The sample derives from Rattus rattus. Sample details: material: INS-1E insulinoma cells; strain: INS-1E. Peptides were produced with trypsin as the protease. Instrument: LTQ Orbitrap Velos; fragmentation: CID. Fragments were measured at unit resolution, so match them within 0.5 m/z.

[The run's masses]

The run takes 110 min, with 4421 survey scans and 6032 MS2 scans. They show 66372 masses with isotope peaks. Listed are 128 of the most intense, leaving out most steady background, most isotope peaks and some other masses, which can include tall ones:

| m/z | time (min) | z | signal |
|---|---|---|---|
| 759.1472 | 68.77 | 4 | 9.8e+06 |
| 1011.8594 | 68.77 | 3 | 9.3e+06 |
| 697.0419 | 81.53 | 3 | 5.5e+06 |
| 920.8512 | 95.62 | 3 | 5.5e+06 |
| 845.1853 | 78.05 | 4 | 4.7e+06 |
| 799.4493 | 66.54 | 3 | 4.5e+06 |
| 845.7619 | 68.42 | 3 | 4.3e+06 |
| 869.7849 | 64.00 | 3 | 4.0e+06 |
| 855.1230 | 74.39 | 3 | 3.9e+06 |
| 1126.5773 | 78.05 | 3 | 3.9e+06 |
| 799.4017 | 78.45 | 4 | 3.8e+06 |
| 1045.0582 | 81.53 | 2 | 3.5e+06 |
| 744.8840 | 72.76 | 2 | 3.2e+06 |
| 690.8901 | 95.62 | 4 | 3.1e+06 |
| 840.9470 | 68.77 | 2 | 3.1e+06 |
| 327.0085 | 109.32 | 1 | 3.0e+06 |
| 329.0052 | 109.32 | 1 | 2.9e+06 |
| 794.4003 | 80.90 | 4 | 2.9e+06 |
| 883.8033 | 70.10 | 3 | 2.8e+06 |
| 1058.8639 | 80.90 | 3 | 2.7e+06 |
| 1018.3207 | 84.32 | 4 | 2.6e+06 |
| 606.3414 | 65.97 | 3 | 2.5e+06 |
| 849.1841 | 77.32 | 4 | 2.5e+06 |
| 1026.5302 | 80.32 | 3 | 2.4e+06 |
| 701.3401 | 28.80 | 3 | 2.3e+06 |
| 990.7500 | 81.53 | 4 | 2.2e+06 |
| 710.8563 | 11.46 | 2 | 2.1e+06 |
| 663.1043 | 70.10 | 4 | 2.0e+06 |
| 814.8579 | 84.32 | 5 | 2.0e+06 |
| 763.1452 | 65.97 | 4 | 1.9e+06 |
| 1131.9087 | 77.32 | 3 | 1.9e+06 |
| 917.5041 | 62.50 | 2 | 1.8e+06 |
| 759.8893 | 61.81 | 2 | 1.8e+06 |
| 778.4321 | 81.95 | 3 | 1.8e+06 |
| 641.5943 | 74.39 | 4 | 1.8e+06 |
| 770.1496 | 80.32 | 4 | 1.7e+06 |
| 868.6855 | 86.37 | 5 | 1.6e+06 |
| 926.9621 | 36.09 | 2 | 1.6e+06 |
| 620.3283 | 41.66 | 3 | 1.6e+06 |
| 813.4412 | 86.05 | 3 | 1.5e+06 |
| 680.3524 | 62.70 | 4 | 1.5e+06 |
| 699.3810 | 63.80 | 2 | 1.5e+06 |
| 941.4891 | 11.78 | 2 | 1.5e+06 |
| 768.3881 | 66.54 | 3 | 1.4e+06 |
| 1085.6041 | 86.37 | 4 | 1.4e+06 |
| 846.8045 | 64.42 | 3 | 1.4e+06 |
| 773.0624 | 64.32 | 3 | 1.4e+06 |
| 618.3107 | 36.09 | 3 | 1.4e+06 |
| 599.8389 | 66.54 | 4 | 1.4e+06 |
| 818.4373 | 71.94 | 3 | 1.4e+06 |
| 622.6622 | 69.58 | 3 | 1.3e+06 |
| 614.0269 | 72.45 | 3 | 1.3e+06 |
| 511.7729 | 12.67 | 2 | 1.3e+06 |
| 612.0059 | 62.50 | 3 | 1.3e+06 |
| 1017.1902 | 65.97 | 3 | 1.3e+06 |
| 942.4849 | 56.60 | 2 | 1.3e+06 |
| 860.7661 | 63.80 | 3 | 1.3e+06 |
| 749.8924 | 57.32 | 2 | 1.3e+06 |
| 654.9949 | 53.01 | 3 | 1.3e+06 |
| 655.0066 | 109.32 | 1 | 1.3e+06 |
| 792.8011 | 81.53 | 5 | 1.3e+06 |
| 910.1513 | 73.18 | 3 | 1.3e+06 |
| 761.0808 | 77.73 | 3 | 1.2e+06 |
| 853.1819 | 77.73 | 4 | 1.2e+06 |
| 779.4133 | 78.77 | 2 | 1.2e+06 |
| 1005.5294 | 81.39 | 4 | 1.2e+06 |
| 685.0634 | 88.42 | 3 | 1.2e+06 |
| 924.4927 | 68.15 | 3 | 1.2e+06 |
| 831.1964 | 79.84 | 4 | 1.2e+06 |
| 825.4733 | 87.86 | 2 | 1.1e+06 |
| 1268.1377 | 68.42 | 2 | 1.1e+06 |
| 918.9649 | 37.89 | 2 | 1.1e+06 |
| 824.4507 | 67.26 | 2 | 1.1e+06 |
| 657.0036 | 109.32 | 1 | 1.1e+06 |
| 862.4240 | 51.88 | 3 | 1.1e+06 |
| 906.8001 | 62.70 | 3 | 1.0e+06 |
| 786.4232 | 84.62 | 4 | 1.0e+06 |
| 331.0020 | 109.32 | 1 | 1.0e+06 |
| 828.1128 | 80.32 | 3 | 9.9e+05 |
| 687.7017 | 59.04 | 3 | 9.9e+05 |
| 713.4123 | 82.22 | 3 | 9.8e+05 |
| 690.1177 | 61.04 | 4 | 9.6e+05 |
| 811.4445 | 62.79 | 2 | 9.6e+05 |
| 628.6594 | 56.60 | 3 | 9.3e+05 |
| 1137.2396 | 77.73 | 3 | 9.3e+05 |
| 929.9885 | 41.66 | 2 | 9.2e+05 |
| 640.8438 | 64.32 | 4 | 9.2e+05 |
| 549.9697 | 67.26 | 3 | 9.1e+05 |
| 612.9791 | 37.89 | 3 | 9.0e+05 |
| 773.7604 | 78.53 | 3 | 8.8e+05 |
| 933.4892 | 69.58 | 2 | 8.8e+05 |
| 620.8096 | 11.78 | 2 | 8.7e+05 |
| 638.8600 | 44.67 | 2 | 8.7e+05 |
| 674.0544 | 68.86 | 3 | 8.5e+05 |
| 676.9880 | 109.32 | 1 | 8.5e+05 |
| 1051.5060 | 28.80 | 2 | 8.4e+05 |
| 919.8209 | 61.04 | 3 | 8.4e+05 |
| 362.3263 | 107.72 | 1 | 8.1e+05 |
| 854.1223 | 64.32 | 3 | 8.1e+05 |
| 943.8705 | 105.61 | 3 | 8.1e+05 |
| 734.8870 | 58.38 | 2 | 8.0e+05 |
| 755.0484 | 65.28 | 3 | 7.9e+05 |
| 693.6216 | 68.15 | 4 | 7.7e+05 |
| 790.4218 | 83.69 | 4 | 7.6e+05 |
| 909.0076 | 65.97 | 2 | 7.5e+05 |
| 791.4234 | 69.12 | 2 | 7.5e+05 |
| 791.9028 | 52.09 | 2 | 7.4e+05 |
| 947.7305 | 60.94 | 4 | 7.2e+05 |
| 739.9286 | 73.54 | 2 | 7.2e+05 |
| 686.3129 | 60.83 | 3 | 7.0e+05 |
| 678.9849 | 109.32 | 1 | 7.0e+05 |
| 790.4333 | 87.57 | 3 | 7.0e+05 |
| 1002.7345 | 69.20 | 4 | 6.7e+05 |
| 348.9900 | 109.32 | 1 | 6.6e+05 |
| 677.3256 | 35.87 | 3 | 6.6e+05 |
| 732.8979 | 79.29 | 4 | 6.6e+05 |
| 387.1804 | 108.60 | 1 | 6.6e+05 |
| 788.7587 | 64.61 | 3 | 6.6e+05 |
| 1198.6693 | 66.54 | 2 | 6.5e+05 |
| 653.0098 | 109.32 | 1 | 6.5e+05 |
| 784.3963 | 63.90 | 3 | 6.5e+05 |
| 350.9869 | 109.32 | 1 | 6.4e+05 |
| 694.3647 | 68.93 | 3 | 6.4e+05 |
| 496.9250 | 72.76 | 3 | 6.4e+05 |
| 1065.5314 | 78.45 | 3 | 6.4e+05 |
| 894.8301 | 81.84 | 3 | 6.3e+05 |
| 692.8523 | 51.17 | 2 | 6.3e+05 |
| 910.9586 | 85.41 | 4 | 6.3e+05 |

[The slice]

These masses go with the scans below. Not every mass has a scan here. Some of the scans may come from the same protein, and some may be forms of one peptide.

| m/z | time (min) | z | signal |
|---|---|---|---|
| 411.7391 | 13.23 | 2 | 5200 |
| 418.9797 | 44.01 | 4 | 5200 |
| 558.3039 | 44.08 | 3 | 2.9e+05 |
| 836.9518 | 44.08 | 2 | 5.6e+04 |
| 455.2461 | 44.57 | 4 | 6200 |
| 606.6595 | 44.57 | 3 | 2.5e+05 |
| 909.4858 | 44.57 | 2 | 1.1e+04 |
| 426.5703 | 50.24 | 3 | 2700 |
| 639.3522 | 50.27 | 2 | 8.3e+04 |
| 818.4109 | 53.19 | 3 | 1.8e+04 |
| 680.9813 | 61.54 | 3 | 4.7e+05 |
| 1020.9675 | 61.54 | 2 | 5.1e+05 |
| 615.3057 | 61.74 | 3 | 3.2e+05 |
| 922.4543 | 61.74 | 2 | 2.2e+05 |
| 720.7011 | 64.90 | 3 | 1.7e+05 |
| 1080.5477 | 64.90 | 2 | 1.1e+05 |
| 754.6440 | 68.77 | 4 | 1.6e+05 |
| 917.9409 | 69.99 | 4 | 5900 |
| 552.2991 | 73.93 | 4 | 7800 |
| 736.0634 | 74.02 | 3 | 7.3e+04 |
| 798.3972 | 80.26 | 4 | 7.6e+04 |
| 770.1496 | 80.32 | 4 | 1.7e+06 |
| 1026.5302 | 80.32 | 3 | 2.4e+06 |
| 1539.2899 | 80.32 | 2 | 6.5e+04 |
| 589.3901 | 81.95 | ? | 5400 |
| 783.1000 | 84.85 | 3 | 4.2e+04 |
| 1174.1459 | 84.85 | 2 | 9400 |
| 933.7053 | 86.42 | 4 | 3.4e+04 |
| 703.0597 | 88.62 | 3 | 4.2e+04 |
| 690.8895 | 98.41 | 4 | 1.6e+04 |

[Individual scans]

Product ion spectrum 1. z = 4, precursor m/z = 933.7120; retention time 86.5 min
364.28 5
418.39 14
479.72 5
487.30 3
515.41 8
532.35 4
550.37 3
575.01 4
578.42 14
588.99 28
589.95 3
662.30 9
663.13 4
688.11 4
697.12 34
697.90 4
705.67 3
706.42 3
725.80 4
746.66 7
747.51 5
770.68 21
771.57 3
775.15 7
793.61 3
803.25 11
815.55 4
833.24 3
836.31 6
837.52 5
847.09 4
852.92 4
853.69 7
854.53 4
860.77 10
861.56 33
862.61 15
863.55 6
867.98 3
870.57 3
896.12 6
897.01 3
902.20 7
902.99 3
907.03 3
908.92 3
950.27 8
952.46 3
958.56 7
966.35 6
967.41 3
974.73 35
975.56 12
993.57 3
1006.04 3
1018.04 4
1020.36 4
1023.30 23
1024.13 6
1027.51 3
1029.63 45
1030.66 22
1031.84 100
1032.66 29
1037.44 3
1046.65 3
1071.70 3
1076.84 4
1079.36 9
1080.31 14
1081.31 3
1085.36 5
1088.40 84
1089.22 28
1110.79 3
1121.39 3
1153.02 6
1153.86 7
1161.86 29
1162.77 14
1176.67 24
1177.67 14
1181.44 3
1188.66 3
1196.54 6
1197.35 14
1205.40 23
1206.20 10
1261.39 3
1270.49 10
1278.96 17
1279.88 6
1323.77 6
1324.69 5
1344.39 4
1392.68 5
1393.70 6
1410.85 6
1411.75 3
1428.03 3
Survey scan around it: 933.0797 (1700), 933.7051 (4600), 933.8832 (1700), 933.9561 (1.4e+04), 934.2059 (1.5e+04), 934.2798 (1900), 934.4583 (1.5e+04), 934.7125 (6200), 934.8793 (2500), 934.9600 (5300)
Sequence: (itraq8)-IC(cam)PADPAFFSFINNNDLW(diox)VANIETGEERR
Estimated confidence: 70%
Lower-ranked matches: anything else, 30%
From: dipeptidyl-peptidase IV (Dpp9, A0A8I6GBE0, Rattus norvegicus), if the peptide is right
Matched peaks: 803.25 [y13++]; 860.77 [y14++]; 974.73 [y16++]; 1031.84 [y17++]; 1088.40 [y18++]; 1161.86 [y19++]; 1205.40 [y20++]; 1278.96 [y21++]; 418.39 [b1]; 578.42 [b2]; 861.56 [b5]; 958.56 [b6]; 1029.63 [b7]; 1176.67 [b8]; 588.99 [b8++]; 1323.77 [b9]; 1410.85 [b10]; 550.37 [a2]; 862.61 [b5 13C]; 1030.66 [b7 13C]; 1177.67 [b8 13C]; 1324.69 [b9 13C]; 1411.75 [b10 13C]

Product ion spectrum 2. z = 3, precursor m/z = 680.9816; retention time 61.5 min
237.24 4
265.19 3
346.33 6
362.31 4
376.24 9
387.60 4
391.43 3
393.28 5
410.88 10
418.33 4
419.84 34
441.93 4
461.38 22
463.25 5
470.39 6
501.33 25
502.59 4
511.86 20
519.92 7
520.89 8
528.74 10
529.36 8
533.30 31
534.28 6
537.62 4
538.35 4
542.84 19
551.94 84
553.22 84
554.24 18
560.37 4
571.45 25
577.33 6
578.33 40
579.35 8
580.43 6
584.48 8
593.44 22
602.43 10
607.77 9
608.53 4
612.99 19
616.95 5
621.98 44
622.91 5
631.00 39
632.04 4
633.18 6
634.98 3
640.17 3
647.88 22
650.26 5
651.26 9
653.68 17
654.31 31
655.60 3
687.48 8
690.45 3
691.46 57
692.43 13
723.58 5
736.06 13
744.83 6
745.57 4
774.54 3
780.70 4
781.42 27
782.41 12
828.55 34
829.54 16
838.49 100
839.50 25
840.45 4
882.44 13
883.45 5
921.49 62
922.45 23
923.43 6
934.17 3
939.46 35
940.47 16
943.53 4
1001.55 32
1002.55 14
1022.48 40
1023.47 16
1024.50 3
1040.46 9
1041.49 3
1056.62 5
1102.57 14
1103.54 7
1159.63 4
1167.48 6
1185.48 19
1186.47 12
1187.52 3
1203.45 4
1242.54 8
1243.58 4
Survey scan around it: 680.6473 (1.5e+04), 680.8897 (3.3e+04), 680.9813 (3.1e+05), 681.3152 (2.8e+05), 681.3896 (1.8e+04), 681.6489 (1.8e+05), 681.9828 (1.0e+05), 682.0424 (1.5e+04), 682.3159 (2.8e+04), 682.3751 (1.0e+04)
Sequence: (itraq8)-GTDIM(ox)YTGTLDC(cam)W(diox)R
Estimated confidence: 90%
Lower-ranked matches: -
From: ADP/ATP translocase 2 (Slc25a5, Q09073, Rattus norvegicus)
Matched peaks: 393.28 [y2]; 553.22 [y3]; 781.42 [y5]; 882.44 [y6]; 939.46 [y7]; 470.39 [y7++]; 1040.46 [y8]; 520.89 [y8++]; 602.43 [y9++]; 362.31 [b1]; 463.25 [b2]; 578.33 [b3]; 691.46 [b4]; 838.49 [b5]; 419.84 [b5++]; 1001.55 [b6]; 501.33 [b6++]; 1102.57 [b7]; 551.94 [b7++]; 1159.63 [b8]; 631.00 [b9++]; 687.48 [b10++]; 376.24 [y2-NH3]; 650.26 [y4-H2O]; 651.26 [y4-NH3]; 461.38 [y7-H2O++]; 511.86 [y8-H2O++]; 593.44 [y9-H2O++]; 560.37 [b3-H2O]; 542.84 [b7-H2O++]; 571.45 [b8-H2O++]; 621.98 [b9-H2O++]; 736.06 [b11-H2O++]; 554.24 [y3 13C]; 579.35 [b3 13C]; 692.43 [b4 13C]; 782.41 [y5 13C]; 839.50 [b5 13C]; 883.45 [y6 13C]; 940.47 [y7 13C]; 1002.55 [b6 13C]; 1041.49 [y8 13C]; 1103.54 [b7 13C]

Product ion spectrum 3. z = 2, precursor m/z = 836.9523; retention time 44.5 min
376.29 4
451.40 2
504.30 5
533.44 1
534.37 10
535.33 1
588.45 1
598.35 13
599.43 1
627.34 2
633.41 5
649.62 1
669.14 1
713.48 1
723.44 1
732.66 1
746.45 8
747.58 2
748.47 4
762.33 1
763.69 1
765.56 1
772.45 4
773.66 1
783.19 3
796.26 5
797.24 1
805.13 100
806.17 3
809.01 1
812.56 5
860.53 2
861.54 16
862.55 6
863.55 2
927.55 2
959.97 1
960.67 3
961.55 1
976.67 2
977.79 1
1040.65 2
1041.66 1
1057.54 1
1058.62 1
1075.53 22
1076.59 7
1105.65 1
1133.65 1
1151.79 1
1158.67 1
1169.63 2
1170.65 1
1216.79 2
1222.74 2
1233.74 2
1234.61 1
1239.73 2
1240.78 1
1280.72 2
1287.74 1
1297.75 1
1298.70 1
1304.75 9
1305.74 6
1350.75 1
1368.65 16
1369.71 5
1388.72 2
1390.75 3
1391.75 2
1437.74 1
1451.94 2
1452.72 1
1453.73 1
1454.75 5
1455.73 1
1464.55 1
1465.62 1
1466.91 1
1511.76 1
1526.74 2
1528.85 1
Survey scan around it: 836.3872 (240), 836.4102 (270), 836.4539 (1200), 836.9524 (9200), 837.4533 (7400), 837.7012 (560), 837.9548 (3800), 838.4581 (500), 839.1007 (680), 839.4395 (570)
Sequence: (itraq8)-AQELDVDM(ox)K(itraq8)
Estimated confidence: 99%
Lower-ranked matches: -
From: NADH dehydrogenase [ubiquinone] iron-sulfur protein 8, mitochondrial (Ndufs8, A0A8I6AL00, Rattus norvegicus)
Matched peaks: 451.40 [y1]; 598.35 [y2]; 812.56 [y4]; 927.55 [y5]; 1040.65 [y6]; 1169.63 [y7]; 376.29 [b1]; 504.30 [b2]; 633.41 [b3]; 746.45 [b4]; 861.54 [b5]; 960.67 [b6]; 1075.53 [b7]; 1222.74 [b8]; 1280.72 [y8-NH3]; 599.43 [y2 13C]; 747.58 [b4 13C]; 862.55 [b5 13C]; 961.55 [b6 13C]; 1041.66 [y6 13C]; 1076.59 [b7 13C]; 1170.65 [y7 13C]

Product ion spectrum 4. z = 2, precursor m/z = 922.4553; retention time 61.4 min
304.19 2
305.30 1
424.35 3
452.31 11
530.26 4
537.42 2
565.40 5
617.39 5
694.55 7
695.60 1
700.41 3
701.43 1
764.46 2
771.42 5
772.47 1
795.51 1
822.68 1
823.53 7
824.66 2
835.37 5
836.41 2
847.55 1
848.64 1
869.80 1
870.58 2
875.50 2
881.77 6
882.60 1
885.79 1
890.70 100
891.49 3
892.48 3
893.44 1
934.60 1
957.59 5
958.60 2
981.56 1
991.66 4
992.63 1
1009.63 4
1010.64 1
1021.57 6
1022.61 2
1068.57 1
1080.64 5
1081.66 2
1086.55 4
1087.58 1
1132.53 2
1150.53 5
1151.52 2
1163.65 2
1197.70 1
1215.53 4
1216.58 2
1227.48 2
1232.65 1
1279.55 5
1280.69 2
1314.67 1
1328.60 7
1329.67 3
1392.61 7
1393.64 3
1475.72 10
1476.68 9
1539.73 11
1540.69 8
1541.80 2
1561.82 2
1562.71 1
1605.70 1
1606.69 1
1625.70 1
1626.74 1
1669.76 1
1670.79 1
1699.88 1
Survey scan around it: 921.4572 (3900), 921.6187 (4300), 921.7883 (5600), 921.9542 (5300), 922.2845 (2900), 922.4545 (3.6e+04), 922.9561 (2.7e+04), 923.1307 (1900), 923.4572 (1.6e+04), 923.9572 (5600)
Sequence: (itraq8)-FLEESVAM(ox)SPEER
Estimated confidence: 99%
Lower-ranked matches: -
From: Ubiquitin carboxyl-terminal hydrolase isozyme L3 (Uchl3, Q91Y78, Rattus norvegicus)
Matched peaks: 304.19 [y2]; 530.26 [y4]; 617.39 [y5]; 835.37 [y7]; 1021.57 [y9]; 1150.53 [y10]; 1279.55 [y11]; 1392.61 [y12]; 452.31 [b1]; 565.40 [b2]; 694.55 [b3]; 823.53 [b4]; 1009.63 [b6]; 1080.64 [b7]; 1314.67 [b9]; 892.48 [b5-H2O]; 991.66 [b6-H2O]; 424.35 [a1]; 695.60 [b3 13C]; 824.66 [b4 13C]; 836.41 [y7 13C]; 893.44 [b5-H2O 13C]; 992.63 [b6-H2O 13C]; 1010.64 [b6 13C]; 1022.61 [y9 13C]; 1081.66 [b7 13C]; 1151.52 [y10 13C]; 1280.69 [y11 13C]

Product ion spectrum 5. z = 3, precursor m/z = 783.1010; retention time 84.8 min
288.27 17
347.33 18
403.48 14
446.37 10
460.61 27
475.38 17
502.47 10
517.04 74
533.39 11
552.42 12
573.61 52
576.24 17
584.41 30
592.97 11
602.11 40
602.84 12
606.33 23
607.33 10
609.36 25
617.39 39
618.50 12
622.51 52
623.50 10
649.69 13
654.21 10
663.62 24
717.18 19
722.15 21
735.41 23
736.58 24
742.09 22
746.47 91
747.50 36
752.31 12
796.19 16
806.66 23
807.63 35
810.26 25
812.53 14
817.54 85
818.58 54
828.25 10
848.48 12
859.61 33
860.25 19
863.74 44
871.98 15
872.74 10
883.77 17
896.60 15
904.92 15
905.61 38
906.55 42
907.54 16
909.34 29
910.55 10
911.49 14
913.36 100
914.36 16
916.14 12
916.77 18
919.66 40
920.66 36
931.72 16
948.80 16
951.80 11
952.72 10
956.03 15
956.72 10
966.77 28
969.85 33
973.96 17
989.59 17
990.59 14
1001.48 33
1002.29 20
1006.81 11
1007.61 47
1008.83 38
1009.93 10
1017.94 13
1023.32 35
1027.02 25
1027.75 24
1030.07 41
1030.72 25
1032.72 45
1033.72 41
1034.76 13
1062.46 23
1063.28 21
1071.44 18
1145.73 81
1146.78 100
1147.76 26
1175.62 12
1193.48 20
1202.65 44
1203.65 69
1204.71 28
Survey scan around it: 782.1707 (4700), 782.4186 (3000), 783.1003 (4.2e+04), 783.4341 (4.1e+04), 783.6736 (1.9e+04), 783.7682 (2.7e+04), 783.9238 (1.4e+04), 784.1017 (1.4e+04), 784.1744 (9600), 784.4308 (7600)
Sequence: (itraq8)-ATSELILLPVTGLEC(cam)VGDR
Estimated confidence: 99%
Lower-ranked matches: -
From: tRNA (34-2'-O)-methyltransferase regulator WDR6 (Wdr6, Q5XFW6, Rattus norvegicus)
Matched peaks: 347.33 [y3]; 446.37 [y4]; 606.33 [y5]; 735.41 [y6]; 848.48 [y7]; 905.61 [y8]; 1202.65 [y11]; 602.11 [y11++]; 828.25 [y15++]; 919.66 [b6]; 1032.72 [b7]; 1145.73 [b8]; 722.15 [b11++]; 951.80 [b15++]; 1001.48 [b16++]; 1030.07 [b17++]; 607.33 [y5 13C]

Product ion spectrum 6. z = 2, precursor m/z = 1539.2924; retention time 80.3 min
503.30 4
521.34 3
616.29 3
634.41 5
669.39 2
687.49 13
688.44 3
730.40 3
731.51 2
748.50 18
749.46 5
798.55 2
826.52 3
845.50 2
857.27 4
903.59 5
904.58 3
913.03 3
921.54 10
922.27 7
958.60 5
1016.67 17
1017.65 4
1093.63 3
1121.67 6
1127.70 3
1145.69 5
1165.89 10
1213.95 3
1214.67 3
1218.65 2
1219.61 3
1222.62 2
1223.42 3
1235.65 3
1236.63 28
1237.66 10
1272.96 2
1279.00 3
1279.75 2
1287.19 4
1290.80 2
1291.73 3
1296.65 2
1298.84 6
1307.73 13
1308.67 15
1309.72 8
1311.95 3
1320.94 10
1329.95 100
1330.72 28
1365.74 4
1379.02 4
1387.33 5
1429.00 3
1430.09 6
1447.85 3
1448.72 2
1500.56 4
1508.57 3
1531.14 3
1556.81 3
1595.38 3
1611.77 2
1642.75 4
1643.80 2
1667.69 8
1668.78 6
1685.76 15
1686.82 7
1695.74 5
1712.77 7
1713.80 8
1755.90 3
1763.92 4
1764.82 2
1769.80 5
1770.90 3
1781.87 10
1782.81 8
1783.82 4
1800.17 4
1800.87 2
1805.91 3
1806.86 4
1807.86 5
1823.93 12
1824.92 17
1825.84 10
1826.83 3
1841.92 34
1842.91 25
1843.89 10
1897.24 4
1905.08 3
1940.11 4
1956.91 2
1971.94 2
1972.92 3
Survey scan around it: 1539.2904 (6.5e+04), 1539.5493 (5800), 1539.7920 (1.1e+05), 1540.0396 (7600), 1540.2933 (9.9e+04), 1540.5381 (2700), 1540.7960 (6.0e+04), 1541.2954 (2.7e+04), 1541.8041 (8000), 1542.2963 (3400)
Sequence: (itraq8)-DTINPLYDETFRYEISESLLAQR
Estimated confidence: 99%
Lower-ranked matches: -
From: Synaptotagmin-like protein 4 (Sytl4, Q8VHQ7, Rattus norvegicus)
Matched peaks: 687.49 [y6]; 903.59 [y8]; 1016.67 [y9]; 1145.69 [y10]; 1308.67 [y11]; 1841.92 [y15]; 921.54 [y15++]; 1956.91 [y16]; 1165.89 [y19++]; 1222.62 [y20++]; 1329.95 [y22++]; 521.34 [b2]; 634.41 [b3]; 748.50 [b4]; 845.50 [b5]; 958.60 [b6]; 1121.67 [b7]; 1236.63 [b8]; 1365.74 [b9]; 669.39 [y6-H2O]; 798.55 [y7-H2O]; 1127.70 [y10-H2O]; 1290.80 [y11-H2O]; 1291.73 [y11-NH3]; 1447.85 [y12-NH3]; 1823.93 [y15-H2O]; 1824.92 [y15-NH3]; 1320.94 [y22-H2O++]; 503.30 [b2-H2O]; 616.29 [b3-H2O]; 730.40 [b4-H2O]; 1218.65 [b8-H2O]; 1219.61 [b8-NH3]; 1093.63 [a7]; 688.44 [y6 13C]; 749.46 [b4 13C]; 904.58 [y8 13C]; 1017.65 [y9 13C]; 1237.66 [b8 13C]; 1309.72 [y11 13C]; 1825.84 [y15-NH3 13C]; 1842.91 [y15 13C]

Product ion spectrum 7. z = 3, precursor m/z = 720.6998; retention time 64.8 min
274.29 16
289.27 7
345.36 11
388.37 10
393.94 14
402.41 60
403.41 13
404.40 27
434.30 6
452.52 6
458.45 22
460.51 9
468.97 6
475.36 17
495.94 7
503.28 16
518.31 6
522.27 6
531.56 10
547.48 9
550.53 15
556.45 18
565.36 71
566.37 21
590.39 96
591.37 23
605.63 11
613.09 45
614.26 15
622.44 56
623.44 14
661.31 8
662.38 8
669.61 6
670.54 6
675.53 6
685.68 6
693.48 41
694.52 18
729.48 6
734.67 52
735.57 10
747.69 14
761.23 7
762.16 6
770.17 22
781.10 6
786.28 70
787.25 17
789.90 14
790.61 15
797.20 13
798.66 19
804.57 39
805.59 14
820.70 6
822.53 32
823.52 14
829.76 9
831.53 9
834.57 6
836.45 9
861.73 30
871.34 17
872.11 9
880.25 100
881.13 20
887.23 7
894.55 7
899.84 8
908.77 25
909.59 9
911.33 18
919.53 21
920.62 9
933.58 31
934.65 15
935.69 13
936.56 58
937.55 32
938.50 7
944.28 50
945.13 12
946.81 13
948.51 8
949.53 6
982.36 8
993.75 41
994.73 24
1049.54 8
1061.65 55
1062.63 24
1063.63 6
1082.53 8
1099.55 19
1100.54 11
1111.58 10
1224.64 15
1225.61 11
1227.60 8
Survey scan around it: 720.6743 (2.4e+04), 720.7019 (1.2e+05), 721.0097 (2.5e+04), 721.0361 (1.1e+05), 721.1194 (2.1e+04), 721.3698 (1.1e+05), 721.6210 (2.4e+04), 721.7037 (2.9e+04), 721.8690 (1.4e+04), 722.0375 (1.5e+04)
Sequence: (itraq8)-VADLTEQYNEQYGAVR
Estimated confidence: 99%
Lower-ranked matches: -
From: a variant or close relative of RNA-binding protein 4B (Rbm4b, Q64LC9, Rattus norvegicus)
Matched peaks: 274.29 [y2]; 345.36 [y3]; 402.41 [y4]; 565.36 [y5]; 693.48 [y6]; 822.53 [y7]; 936.56 [y8]; 468.97 [y8++]; 1099.55 [y9]; 550.53 [y9++]; 1227.60 [y10]; 729.48 [y12++]; 786.28 [y13++]; 404.40 [b1]; 475.36 [b2]; 590.39 [b3]; 804.57 [b5]; 933.58 [b6]; 1061.65 [b7]; 1224.64 [b8]; 613.09 [b8++]; 734.67 [b10++]; 798.66 [b11++]; 880.25 [b12++]; 908.77 [b13++]; 944.28 [b14++]; 993.75 [b15++]; 919.53 [y8-NH3]; 834.57 [y14-H2O++]; 403.41 [y4 13C]; 566.37 [y5 13C]; 591.37 [b3 13C]; 694.52 [y6 13C]; 805.59 [b5 13C]; 823.52 [y7 13C]; 920.62 [y8-NH3 13C]; 934.65 [b6 13C]; 937.55 [y8 13C]; 1062.63 [b7 13C]; 1100.54 [y9 13C]; 1225.61 [b8 13C]

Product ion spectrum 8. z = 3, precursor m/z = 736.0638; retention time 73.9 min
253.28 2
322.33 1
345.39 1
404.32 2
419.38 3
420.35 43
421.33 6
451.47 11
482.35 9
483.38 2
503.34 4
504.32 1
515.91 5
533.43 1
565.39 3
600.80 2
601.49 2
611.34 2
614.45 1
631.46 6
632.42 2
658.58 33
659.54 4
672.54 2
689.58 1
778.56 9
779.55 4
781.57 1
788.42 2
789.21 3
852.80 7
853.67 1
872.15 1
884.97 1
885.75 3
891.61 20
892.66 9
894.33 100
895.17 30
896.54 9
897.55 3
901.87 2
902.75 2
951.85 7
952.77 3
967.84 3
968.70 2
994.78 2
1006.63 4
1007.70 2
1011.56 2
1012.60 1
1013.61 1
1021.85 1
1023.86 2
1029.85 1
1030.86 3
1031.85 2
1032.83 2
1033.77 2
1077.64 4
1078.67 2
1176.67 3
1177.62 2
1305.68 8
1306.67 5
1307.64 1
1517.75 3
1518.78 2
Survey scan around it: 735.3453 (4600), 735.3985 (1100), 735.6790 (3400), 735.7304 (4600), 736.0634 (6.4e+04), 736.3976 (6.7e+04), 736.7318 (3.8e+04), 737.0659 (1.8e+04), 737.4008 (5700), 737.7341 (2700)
Sequence: (itraq8)-DLRPDEVADLFQVTQR
Estimated confidence: 99%
Lower-ranked matches: -
From: Bis(5'-adenosyl)-triphosphatase (Fhit, Q9JIX3, Rattus norvegicus)
Matched peaks: 404.32 [y3]; 503.34 [y4]; 631.46 [y5]; 778.56 [y6]; 891.61 [y7]; 1006.63 [y8]; 1077.64 [y9]; 1176.67 [y10]; 1305.68 [y11]; 1517.75 [y13]; 894.33 [y15++]; 420.35 [b1]; 533.43 [b2]; 451.47 [b5++]; 515.91 [b6++]; 565.39 [b7++]; 600.80 [b8++]; 658.58 [b9++]; 788.42 [b11++]; 852.80 [b12++]; 672.54 [b3-NH3]; 421.33 [b1 13C]; 504.32 [y4 13C]; 632.42 [y5 13C]; 892.66 [y7 13C]; 1007.70 [y8 13C]; 1078.67 [y9 13C]; 1177.62 [y10 13C]; 1306.67 [y11 13C]; 1518.78 [y13 13C]

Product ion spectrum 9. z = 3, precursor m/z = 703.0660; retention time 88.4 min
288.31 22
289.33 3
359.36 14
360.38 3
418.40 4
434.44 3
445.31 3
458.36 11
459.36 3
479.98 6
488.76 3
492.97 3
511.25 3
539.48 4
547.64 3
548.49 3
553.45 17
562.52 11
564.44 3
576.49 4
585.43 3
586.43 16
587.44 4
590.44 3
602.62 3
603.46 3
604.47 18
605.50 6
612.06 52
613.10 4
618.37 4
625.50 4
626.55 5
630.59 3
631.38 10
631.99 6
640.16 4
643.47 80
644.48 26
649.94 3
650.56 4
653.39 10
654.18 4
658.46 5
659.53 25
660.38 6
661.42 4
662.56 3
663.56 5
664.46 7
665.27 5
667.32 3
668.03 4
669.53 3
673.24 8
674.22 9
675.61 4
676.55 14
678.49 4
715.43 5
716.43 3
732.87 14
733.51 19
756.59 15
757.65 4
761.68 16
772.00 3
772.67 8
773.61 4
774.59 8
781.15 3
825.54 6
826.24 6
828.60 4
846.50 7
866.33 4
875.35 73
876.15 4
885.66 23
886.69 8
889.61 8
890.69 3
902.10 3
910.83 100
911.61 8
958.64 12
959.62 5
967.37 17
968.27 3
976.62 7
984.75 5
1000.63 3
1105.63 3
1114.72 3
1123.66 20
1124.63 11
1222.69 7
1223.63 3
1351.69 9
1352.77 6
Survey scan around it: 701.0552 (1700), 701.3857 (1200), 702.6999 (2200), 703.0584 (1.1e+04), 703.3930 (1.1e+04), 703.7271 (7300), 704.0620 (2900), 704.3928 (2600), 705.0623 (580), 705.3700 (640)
Sequence: (itraq8)-LENIDSFVELGQVALR
Estimated confidence: 90%
Lower-ranked matches: -
From: Nicastrin (Ncstn, Q8CGU6, Rattus norvegicus)
Matched peaks: 288.31 [y2]; 359.36 [y3]; 458.36 [y4]; 586.43 [y5]; 643.47 [y6]; 756.59 [y7]; 885.66 [y8]; 984.75 [y9]; 492.97 [y9++]; 781.15 [y14++]; 418.40 [b1]; 774.59 [b4]; 889.61 [b5]; 976.62 [b6]; 1123.66 [b7]; 562.52 [b7++]; 1222.69 [b8]; 612.06 [b8++]; 1351.69 [b9]; 676.55 [b9++]; 732.87 [b10++]; 761.68 [b11++]; 825.54 [b12++]; 875.35 [b13++]; 910.83 [b14++]; 967.37 [b15++]; 625.50 [y6-H2O]; 1105.63 [b7-H2O]; 360.38 [y3 13C]; 459.36 [y4 13C]; 587.44 [y5 13C]; 757.65 [y7 13C]; 886.69 [y8 13C]; 890.69 [b5 13C]; 1124.63 [b7 13C]; 1223.63 [b8 13C]; 1352.77 [b9 13C]

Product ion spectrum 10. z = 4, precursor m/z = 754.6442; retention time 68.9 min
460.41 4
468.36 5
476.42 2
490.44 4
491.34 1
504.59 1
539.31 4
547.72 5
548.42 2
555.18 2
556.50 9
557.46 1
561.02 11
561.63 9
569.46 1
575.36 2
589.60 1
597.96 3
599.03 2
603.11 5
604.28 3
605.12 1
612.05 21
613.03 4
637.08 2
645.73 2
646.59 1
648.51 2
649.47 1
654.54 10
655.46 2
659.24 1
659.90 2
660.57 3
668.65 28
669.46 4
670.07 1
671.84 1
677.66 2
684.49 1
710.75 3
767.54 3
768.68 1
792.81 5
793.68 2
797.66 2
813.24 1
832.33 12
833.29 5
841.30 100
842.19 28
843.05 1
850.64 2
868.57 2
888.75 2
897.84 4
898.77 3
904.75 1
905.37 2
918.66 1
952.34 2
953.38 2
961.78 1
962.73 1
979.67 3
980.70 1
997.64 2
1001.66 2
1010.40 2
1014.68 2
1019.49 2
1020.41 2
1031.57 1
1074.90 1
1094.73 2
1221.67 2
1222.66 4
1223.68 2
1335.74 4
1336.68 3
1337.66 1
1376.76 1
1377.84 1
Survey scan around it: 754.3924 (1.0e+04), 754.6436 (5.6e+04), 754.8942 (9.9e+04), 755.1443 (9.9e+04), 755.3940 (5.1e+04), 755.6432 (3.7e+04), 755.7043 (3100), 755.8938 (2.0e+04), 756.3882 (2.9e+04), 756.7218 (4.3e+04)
Sequence: (itraq8)-YADLTED(-h2o)QLPSC(cam)ESLK(itraq8)DTIAR
Estimated confidence: 35%
Lower-ranked matches: (itraq8)-YADLT(-h2o)EDQLPSC(cam)ESLK(itraq8)DTIAR, 30%; (itraq8)-YADLTE(-h2o)DQLPSC(cam)ESLK(itraq8)DTIAR, 20%
From: Phosphoglycerate mutase 1 (Pgam1, P25113, Rattus norvegicus)
Matched peaks under the best match: 460.41 [y4]; 841.30 [y12++]; 897.84 [y13++]; 468.36 [b1]; 539.31 [b2]; 654.54 [b3]; 767.54 [b4]; 868.57 [b5]; 997.64 [b6]; 1222.66 [b8]; 612.05 [b8++]; 1335.74 [b9]; 668.65 [b9++]; 561.02 [y7++ or y12+++]; 655.46 [b3 13C]; 768.68 [b4 13C]; 1223.68 [b8 13C]; 1336.68 [b9 13C]

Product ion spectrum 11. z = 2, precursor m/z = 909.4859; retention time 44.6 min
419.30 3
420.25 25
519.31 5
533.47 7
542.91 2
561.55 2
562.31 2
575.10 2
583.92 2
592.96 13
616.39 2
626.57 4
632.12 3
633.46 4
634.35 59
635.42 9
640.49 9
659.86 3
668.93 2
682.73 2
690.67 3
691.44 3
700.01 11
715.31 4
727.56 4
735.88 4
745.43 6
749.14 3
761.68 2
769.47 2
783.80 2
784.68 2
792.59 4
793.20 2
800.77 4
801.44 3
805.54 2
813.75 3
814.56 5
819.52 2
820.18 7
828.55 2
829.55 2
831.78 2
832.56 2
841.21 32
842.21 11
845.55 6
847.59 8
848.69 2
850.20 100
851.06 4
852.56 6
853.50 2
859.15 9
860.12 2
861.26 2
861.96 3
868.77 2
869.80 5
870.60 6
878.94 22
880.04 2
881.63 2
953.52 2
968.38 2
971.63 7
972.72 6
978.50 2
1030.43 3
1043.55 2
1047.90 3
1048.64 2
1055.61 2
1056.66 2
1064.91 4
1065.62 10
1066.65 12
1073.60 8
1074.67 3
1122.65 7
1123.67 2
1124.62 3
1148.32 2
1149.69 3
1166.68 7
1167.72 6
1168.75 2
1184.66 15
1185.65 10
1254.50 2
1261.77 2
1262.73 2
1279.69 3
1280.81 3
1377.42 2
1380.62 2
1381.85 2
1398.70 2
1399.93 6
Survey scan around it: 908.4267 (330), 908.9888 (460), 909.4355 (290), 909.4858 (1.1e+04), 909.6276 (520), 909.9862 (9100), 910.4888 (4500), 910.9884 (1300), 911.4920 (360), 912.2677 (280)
Sequence: (itraq8)-DVDGRPEIQRLDT
Estimated confidence: 99%
Lower-ranked matches: -
From: CKLF-like MARVEL transmembrane domain containing 4 (Cmtm4, A0ABK0L8K2, Rattus norvegicus)
Matched peaks: 745.43 [y6]; 971.63 [y8]; 1184.66 [y10]; 592.96 [y10++]; 700.01 [y12++]; 420.25 [b1]; 519.31 [b2]; 634.35 [b3]; 691.44 [b4]; 847.59 [b5]; 1073.60 [b7]; 850.20 [b12++]; 1166.68 [y10-H2O]; 1055.61 [b7-H2O]; 841.21 [b12-H2O++]; 635.42 [b3 13C]; 848.69 [b5 13C]; 1056.66 [b7-H2O 13C]; 1074.67 [b7 13C]; 1185.65 [y10 13C]

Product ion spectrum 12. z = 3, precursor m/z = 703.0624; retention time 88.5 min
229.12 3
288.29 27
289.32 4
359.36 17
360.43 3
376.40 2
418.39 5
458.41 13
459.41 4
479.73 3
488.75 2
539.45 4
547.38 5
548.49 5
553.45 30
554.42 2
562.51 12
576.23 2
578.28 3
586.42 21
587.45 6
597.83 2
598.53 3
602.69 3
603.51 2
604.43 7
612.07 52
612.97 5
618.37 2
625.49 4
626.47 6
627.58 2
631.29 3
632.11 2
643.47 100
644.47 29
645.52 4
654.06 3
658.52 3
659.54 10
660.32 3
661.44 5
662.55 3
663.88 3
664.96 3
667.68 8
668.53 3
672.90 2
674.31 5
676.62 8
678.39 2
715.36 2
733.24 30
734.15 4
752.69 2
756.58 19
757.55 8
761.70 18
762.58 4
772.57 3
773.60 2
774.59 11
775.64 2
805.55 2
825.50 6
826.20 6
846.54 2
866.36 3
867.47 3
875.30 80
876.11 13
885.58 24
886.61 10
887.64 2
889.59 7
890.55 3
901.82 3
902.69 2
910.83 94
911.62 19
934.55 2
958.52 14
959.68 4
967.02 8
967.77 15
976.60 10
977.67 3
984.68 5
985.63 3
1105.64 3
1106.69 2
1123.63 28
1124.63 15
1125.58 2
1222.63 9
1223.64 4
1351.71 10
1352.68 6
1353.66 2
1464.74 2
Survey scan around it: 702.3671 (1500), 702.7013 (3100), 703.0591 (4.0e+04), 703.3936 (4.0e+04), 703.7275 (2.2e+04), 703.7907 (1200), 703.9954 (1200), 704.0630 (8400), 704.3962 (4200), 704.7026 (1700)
The same precursor as scan 9 and at about the same time. Recurring here: that scan's y2, y3, y4, y5, y6, y7, y8 and y9.
Sequence: (itraq8)-LENIDSFVELGQVALR
Estimated confidence: 99%
Lower-ranked matches: -
From: Nicastrin (Ncstn, Q8CGU6, Rattus norvegicus)
Matched peaks: 288.29 [y2]; 359.36 [y3]; 458.41 [y4]; 586.42 [y5]; 643.47 [y6]; 756.58 [y7]; 885.58 [y8]; 984.68 [y9]; 418.39 [b1]; 547.38 [b2]; 661.44 [b3]; 774.59 [b4]; 889.59 [b5]; 976.60 [b6]; 1123.63 [b7]; 562.51 [b7++]; 1222.63 [b8]; 612.07 [b8++]; 1351.71 [b9]; 676.62 [b9++]; 733.24 [b10++]; 761.70 [b11++]; 825.50 [b12++]; 875.30 [b13++]; 910.83 [b14++]; 967.02 [b15++]; 625.49 [y6-H2O]; 626.47 [y6-NH3]; 1105.64 [b7-H2O]; 360.43 [y3 13C]; 459.41 [y4 13C]; 587.45 [y5 13C]; 627.58 [y6-NH3 13C]; 662.55 [b3 13C]; 775.64 [b4 13C]; 886.61 [y8 13C]; 890.55 [b5 13C]; 977.67 [b6 13C]; 985.63 [y9 13C]; 1124.63 [b7 13C]; 1223.64 [b8 13C]; 1352.68 [b9 13C]

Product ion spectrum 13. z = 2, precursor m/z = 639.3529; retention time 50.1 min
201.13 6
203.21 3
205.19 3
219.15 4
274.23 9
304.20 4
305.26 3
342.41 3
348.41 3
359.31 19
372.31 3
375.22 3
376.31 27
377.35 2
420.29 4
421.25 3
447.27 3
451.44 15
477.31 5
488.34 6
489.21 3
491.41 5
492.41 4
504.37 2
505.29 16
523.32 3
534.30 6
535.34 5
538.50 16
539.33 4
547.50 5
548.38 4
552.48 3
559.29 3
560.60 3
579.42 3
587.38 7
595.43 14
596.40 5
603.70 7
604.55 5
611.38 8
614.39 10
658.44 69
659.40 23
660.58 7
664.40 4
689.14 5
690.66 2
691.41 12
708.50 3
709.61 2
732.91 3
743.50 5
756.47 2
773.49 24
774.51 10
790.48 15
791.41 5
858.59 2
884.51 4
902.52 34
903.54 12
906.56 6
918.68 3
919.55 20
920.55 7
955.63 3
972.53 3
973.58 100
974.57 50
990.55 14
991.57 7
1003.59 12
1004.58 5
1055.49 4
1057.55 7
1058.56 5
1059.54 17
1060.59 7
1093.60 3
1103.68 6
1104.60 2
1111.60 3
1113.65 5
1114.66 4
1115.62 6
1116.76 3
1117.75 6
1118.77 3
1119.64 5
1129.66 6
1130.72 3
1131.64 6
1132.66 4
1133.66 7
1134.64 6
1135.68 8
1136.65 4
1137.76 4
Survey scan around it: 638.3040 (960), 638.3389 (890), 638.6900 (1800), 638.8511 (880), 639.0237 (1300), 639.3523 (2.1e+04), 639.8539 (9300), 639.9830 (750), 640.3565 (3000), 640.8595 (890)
Sequence: (itraq8)-AEDAVEAIR
Estimated confidence: 99%
Lower-ranked matches: -
From: RNA-binding protein 4B (Rbm4b, Q64LC9, Rattus norvegicus)
Matched peaks: 359.31 [y3]; 488.34 [y4]; 587.38 [y5]; 658.44 [y6]; 773.49 [y7]; 902.52 [y8]; 376.31 [b1]; 505.29 [b2]; 691.41 [b4]; 790.48 [b5]; 919.55 [b6]; 990.55 [b7]; 1103.68 [b8]; 756.47 [y7-NH3]; 884.51 [y8-H2O]; 972.53 [b7-H2O]; 477.31 [a2]; 377.35 [b1 13C]; 659.40 [y6 13C]; 774.51 [y7 13C]; 791.41 [b5 13C]; 903.54 [y8 13C]; 920.55 [b6 13C]; 991.57 [b7 13C]; 1104.60 [b8 13C]

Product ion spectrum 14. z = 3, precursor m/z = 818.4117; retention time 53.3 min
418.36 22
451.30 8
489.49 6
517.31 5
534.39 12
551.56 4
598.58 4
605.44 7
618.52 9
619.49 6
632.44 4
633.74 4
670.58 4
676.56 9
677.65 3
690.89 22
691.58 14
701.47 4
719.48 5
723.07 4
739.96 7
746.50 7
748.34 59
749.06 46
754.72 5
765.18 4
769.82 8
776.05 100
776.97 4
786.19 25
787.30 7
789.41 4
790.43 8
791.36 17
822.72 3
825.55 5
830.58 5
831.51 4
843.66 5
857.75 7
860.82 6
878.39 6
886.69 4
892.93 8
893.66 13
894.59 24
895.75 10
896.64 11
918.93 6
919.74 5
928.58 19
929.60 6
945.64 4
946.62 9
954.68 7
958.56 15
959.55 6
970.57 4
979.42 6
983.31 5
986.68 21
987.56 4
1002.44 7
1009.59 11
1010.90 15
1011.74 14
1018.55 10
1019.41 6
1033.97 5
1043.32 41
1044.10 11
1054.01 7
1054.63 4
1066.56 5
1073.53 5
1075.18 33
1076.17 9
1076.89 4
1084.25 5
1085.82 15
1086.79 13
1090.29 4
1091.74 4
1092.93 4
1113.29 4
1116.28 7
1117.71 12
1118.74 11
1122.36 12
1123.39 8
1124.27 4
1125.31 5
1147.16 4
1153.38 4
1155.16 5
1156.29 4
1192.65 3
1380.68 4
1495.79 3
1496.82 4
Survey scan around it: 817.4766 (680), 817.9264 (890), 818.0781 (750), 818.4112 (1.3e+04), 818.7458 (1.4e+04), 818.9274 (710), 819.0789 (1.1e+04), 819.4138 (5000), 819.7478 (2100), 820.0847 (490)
Sequence: (itraq8)-LAEQAERYDDM(ox)ASAMK(itraq8)
Estimated confidence: 70%
Lower-ranked matches: anything else, 30%
From: 14-3-3 protein eta (Ywhah, P68511, Rattus norvegicus), if the peptide is right
Matched peaks: 451.30 [y1]; 958.56 [y6]; 1073.53 [y7]; 676.56 [y9++]; 1018.55 [y15++]; 418.36 [b1]; 618.52 [b3]; 746.50 [b4]; 946.62 [b6]; 1380.68 [b9]; 690.89 [b9++]; 1495.79 [b10]; 748.34 [b10++]; 1009.59 [y15-H2O++]; 928.58 [b6-H2O]; 929.60 [b6-H2O 13C]; 959.55 [y6 13C]

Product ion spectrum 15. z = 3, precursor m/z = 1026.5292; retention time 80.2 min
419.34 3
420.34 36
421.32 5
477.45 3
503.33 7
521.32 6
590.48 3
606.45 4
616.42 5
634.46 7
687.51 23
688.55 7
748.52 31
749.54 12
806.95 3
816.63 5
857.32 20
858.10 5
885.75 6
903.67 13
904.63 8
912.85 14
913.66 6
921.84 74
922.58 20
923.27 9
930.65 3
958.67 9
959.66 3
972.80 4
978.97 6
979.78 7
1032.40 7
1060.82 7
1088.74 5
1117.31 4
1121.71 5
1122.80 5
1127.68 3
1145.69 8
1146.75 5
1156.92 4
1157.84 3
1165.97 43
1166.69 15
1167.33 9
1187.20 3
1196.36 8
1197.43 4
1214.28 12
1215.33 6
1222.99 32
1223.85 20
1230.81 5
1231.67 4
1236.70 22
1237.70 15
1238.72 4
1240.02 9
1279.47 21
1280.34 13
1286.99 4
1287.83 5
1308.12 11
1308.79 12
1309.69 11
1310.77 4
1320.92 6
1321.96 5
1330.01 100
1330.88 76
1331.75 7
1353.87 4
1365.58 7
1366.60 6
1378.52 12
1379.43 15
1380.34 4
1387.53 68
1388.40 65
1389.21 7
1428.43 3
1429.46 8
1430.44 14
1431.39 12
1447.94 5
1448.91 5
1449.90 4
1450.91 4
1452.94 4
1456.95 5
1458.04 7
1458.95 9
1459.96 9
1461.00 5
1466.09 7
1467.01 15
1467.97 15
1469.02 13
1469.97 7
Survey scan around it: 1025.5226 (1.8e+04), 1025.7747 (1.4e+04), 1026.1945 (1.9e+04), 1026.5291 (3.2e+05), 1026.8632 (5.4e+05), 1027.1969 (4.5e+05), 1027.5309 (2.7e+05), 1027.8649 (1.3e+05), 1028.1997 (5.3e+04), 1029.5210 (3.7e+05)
Same neutral mass as scan 6, at another charge and at about the same time. Shared peaks include scan 6's y6, y8, y10, y11, y15++, y19++, y20++ and y22++.
Sequence: (itraq8)-DTINPLYDETFRYEISESLLAQR
Estimated confidence: 99%
Lower-ranked matches: -
From: Synaptotagmin-like protein 4 (Sytl4, Q8VHQ7, Rattus norvegicus)
Matched peaks: 687.51 [y6]; 816.63 [y7]; 903.67 [y8]; 1145.69 [y10]; 1308.79 [y11]; 857.32 [y14++]; 921.84 [y15++]; 1117.31 [y18++]; 1165.97 [y19++]; 1222.99 [y20++]; 1279.47 [y21++]; 1330.01 [y22++]; 420.34 [b1]; 521.32 [b2]; 634.46 [b3]; 748.52 [b4]; 958.67 [b6]; 1121.71 [b7]; 1236.70 [b8]; 1196.36 [b17++]; 1240.02 [b18++]; 1127.68 [y10-H2O]; 503.33 [b2-H2O]; 616.42 [b3-H2O]; 1379.43 [b21-H2O++]; 606.45 [a3]; 421.32 [b1 13C]; 688.55 [y6 13C]; 749.54 [b4 13C]; 904.63 [y8 13C]; 959.66 [b6 13C]; 1146.75 [y10 13C]; 1237.70 [b8 13C]; 1309.69 [y11 13C]

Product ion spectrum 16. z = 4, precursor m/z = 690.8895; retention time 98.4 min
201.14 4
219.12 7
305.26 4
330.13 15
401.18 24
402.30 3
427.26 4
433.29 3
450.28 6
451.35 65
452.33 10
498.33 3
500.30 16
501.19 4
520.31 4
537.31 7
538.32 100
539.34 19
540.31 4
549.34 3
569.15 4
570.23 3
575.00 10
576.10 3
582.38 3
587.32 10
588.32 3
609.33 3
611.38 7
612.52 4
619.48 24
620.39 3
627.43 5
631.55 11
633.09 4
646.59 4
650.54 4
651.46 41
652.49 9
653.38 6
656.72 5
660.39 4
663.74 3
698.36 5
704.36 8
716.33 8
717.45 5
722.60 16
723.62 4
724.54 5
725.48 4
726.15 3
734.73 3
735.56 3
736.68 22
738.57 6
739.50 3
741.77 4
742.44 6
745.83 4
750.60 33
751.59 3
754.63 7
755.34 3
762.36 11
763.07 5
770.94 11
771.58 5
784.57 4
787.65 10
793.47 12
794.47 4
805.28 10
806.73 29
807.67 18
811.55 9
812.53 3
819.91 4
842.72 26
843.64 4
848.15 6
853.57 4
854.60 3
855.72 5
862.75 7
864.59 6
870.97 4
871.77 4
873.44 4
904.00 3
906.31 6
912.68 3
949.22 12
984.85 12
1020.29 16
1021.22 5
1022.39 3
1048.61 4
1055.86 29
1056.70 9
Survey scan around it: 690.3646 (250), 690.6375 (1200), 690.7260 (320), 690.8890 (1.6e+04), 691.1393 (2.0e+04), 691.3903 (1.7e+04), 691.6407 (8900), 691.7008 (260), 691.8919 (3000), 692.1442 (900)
Sequence: (ac)-TDAAVSFAK(itraq8)DFLAGGVAAAISK(itraq8)
Estimated confidence: 99%
Lower-ranked matches: -
From: ADP/ATP translocase 2 (Slc25a5, Q09073, Rattus norvegicus)
Matched peaks: 451.35 [y1]; 538.32 [y2]; 651.46 [y3]; 722.60 [y4]; 793.47 [y5]; 864.59 [y6]; 575.00 [y10++]; 631.55 [y11++]; 762.36 [y13++]; 787.65 [y18+++]; 330.13 [b3]; 401.18 [b4]; 500.30 [b5]; 587.32 [b6]; 805.28 [b8]; 619.48 [b9++]; 750.60 [b11++]; 842.72 [b13++]; 870.97 [b14++]; 949.22 [b16++]; 984.85 [b17++]; 1020.29 [b18++]; 1055.86 [b19++]; 520.31 [y2-H2O]; 716.33 [b7-H2O]; 402.30 [b4 13C]; 452.33 [y1 13C]; 501.19 [b5 13C]; 539.34 [y2 13C]; 588.32 [b6 13C]; 652.49 [y3 13C]; 717.45 [b7-H2O 13C]; 723.62 [y4 13C]; 794.47 [y5 13C]

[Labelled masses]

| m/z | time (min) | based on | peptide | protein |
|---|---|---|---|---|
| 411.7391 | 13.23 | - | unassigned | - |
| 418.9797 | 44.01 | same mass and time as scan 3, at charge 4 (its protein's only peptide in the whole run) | (itraq8)-AQELDVDM(ox)K(itraq8) | Ndufs8 (rests on one peptide) |
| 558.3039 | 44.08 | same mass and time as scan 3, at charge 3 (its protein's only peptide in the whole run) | (itraq8)-AQELDVDM(ox)K(itraq8) | Ndufs8 (rests on one peptide) |
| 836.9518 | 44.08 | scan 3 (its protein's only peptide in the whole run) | (itraq8)-AQELDVDM(ox)K(itraq8) | Ndufs8 (rests on one peptide) |
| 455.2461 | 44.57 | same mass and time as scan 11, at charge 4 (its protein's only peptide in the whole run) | (itraq8)-DVDGRPEIQRLDT | Cmtm4 (rests on one peptide) |
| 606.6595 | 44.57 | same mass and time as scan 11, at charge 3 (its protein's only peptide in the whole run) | (itraq8)-DVDGRPEIQRLDT | Cmtm4 (rests on one peptide) |
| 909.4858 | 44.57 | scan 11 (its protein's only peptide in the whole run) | (itraq8)-DVDGRPEIQRLDT | Cmtm4 (rests on one peptide) |
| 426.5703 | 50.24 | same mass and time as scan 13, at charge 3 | (itraq8)-AEDAVEAIR | Rbm4b |
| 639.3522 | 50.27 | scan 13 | (itraq8)-AEDAVEAIR | Rbm4b |
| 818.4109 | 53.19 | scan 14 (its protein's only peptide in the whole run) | (itraq8)-LAEQAERYDDM(ox)ASAMK(itraq8) (uncertain) | Ywhah, if the peptide is right (rests on one peptide) |
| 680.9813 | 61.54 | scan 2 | (itraq8)-GTDIM(ox)YTGTLDC(cam)W(diox)R | Slc25a5 |
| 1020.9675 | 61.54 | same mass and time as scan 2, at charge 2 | (itraq8)-GTDIM(ox)YTGTLDC(cam)W(diox)R | Slc25a5 |
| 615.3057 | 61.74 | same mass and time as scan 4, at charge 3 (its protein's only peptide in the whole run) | (itraq8)-FLEESVAM(ox)SPEER | Uchl3 (rests on one peptide) |
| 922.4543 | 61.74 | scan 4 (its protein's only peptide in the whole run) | (itraq8)-FLEESVAM(ox)SPEER | Uchl3 (rests on one peptide) |
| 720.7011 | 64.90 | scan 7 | (itraq8)-VADLTEQYNEQYGAVR | a variant or close relative of Rbm4b |
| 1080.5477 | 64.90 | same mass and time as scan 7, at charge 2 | (itraq8)-VADLTEQYNEQYGAVR | a variant or close relative of Rbm4b |
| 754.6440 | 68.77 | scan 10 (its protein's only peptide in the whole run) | (itraq8)-YADLTED(-h2o)QLPSC(cam)ESLK(itraq8)DTIAR (site uncertain) | Pgam1 (rests on one peptide) |
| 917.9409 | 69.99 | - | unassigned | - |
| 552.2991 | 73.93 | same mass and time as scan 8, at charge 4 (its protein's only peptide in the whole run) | (itraq8)-DLRPDEVADLFQVTQR | Fhit (rests on one peptide) |
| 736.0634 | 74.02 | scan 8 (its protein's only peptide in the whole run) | (itraq8)-DLRPDEVADLFQVTQR | Fhit (rests on one peptide) |
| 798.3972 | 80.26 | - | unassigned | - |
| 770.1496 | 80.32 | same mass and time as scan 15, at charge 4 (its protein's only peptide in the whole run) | (itraq8)-DTINPLYDETFRYEISESLLAQR | Sytl4 (rests on one peptide) |
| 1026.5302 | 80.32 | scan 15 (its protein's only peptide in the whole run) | (itraq8)-DTINPLYDETFRYEISESLLAQR | Sytl4 (rests on one peptide) |
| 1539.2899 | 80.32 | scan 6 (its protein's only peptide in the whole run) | (itraq8)-DTINPLYDETFRYEISESLLAQR | Sytl4 (rests on one peptide) |
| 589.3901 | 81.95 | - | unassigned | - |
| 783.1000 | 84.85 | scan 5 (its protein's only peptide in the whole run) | (itraq8)-ATSELILLPVTGLEC(cam)VGDR | Wdr6 (rests on one peptide) |
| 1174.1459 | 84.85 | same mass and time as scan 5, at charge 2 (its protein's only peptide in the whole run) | (itraq8)-ATSELILLPVTGLEC(cam)VGDR | Wdr6 (rests on one peptide) |
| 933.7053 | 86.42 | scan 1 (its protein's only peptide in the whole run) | (itraq8)-IC(cam)PADPAFFSFINNNDLW(diox)VANIETGEERR (uncertain) | Dpp9, if the peptide is right (rests on one peptide) |
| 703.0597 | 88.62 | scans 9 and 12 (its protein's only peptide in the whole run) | (itraq8)-LENIDSFVELGQVALR | Ncstn (rests on one peptide) |
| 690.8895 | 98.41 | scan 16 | (ac)-TDAAVSFAK(itraq8)DFLAGGVAAAISK(itraq8) | Slc25a5 |

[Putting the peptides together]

- Scans 2 and 16: 2 peptides of ADP/ATP translocase 2 (Slc25a5, Q09073, Rattus norvegicus). These scans cover residues 2-23 and 246-259 of its 298 residues.
- Scans 7 and 13: 2 peptides of RNA-binding protein 4B (Rbm4b, Q64LC9, Rattus norvegicus) or of its close relatives.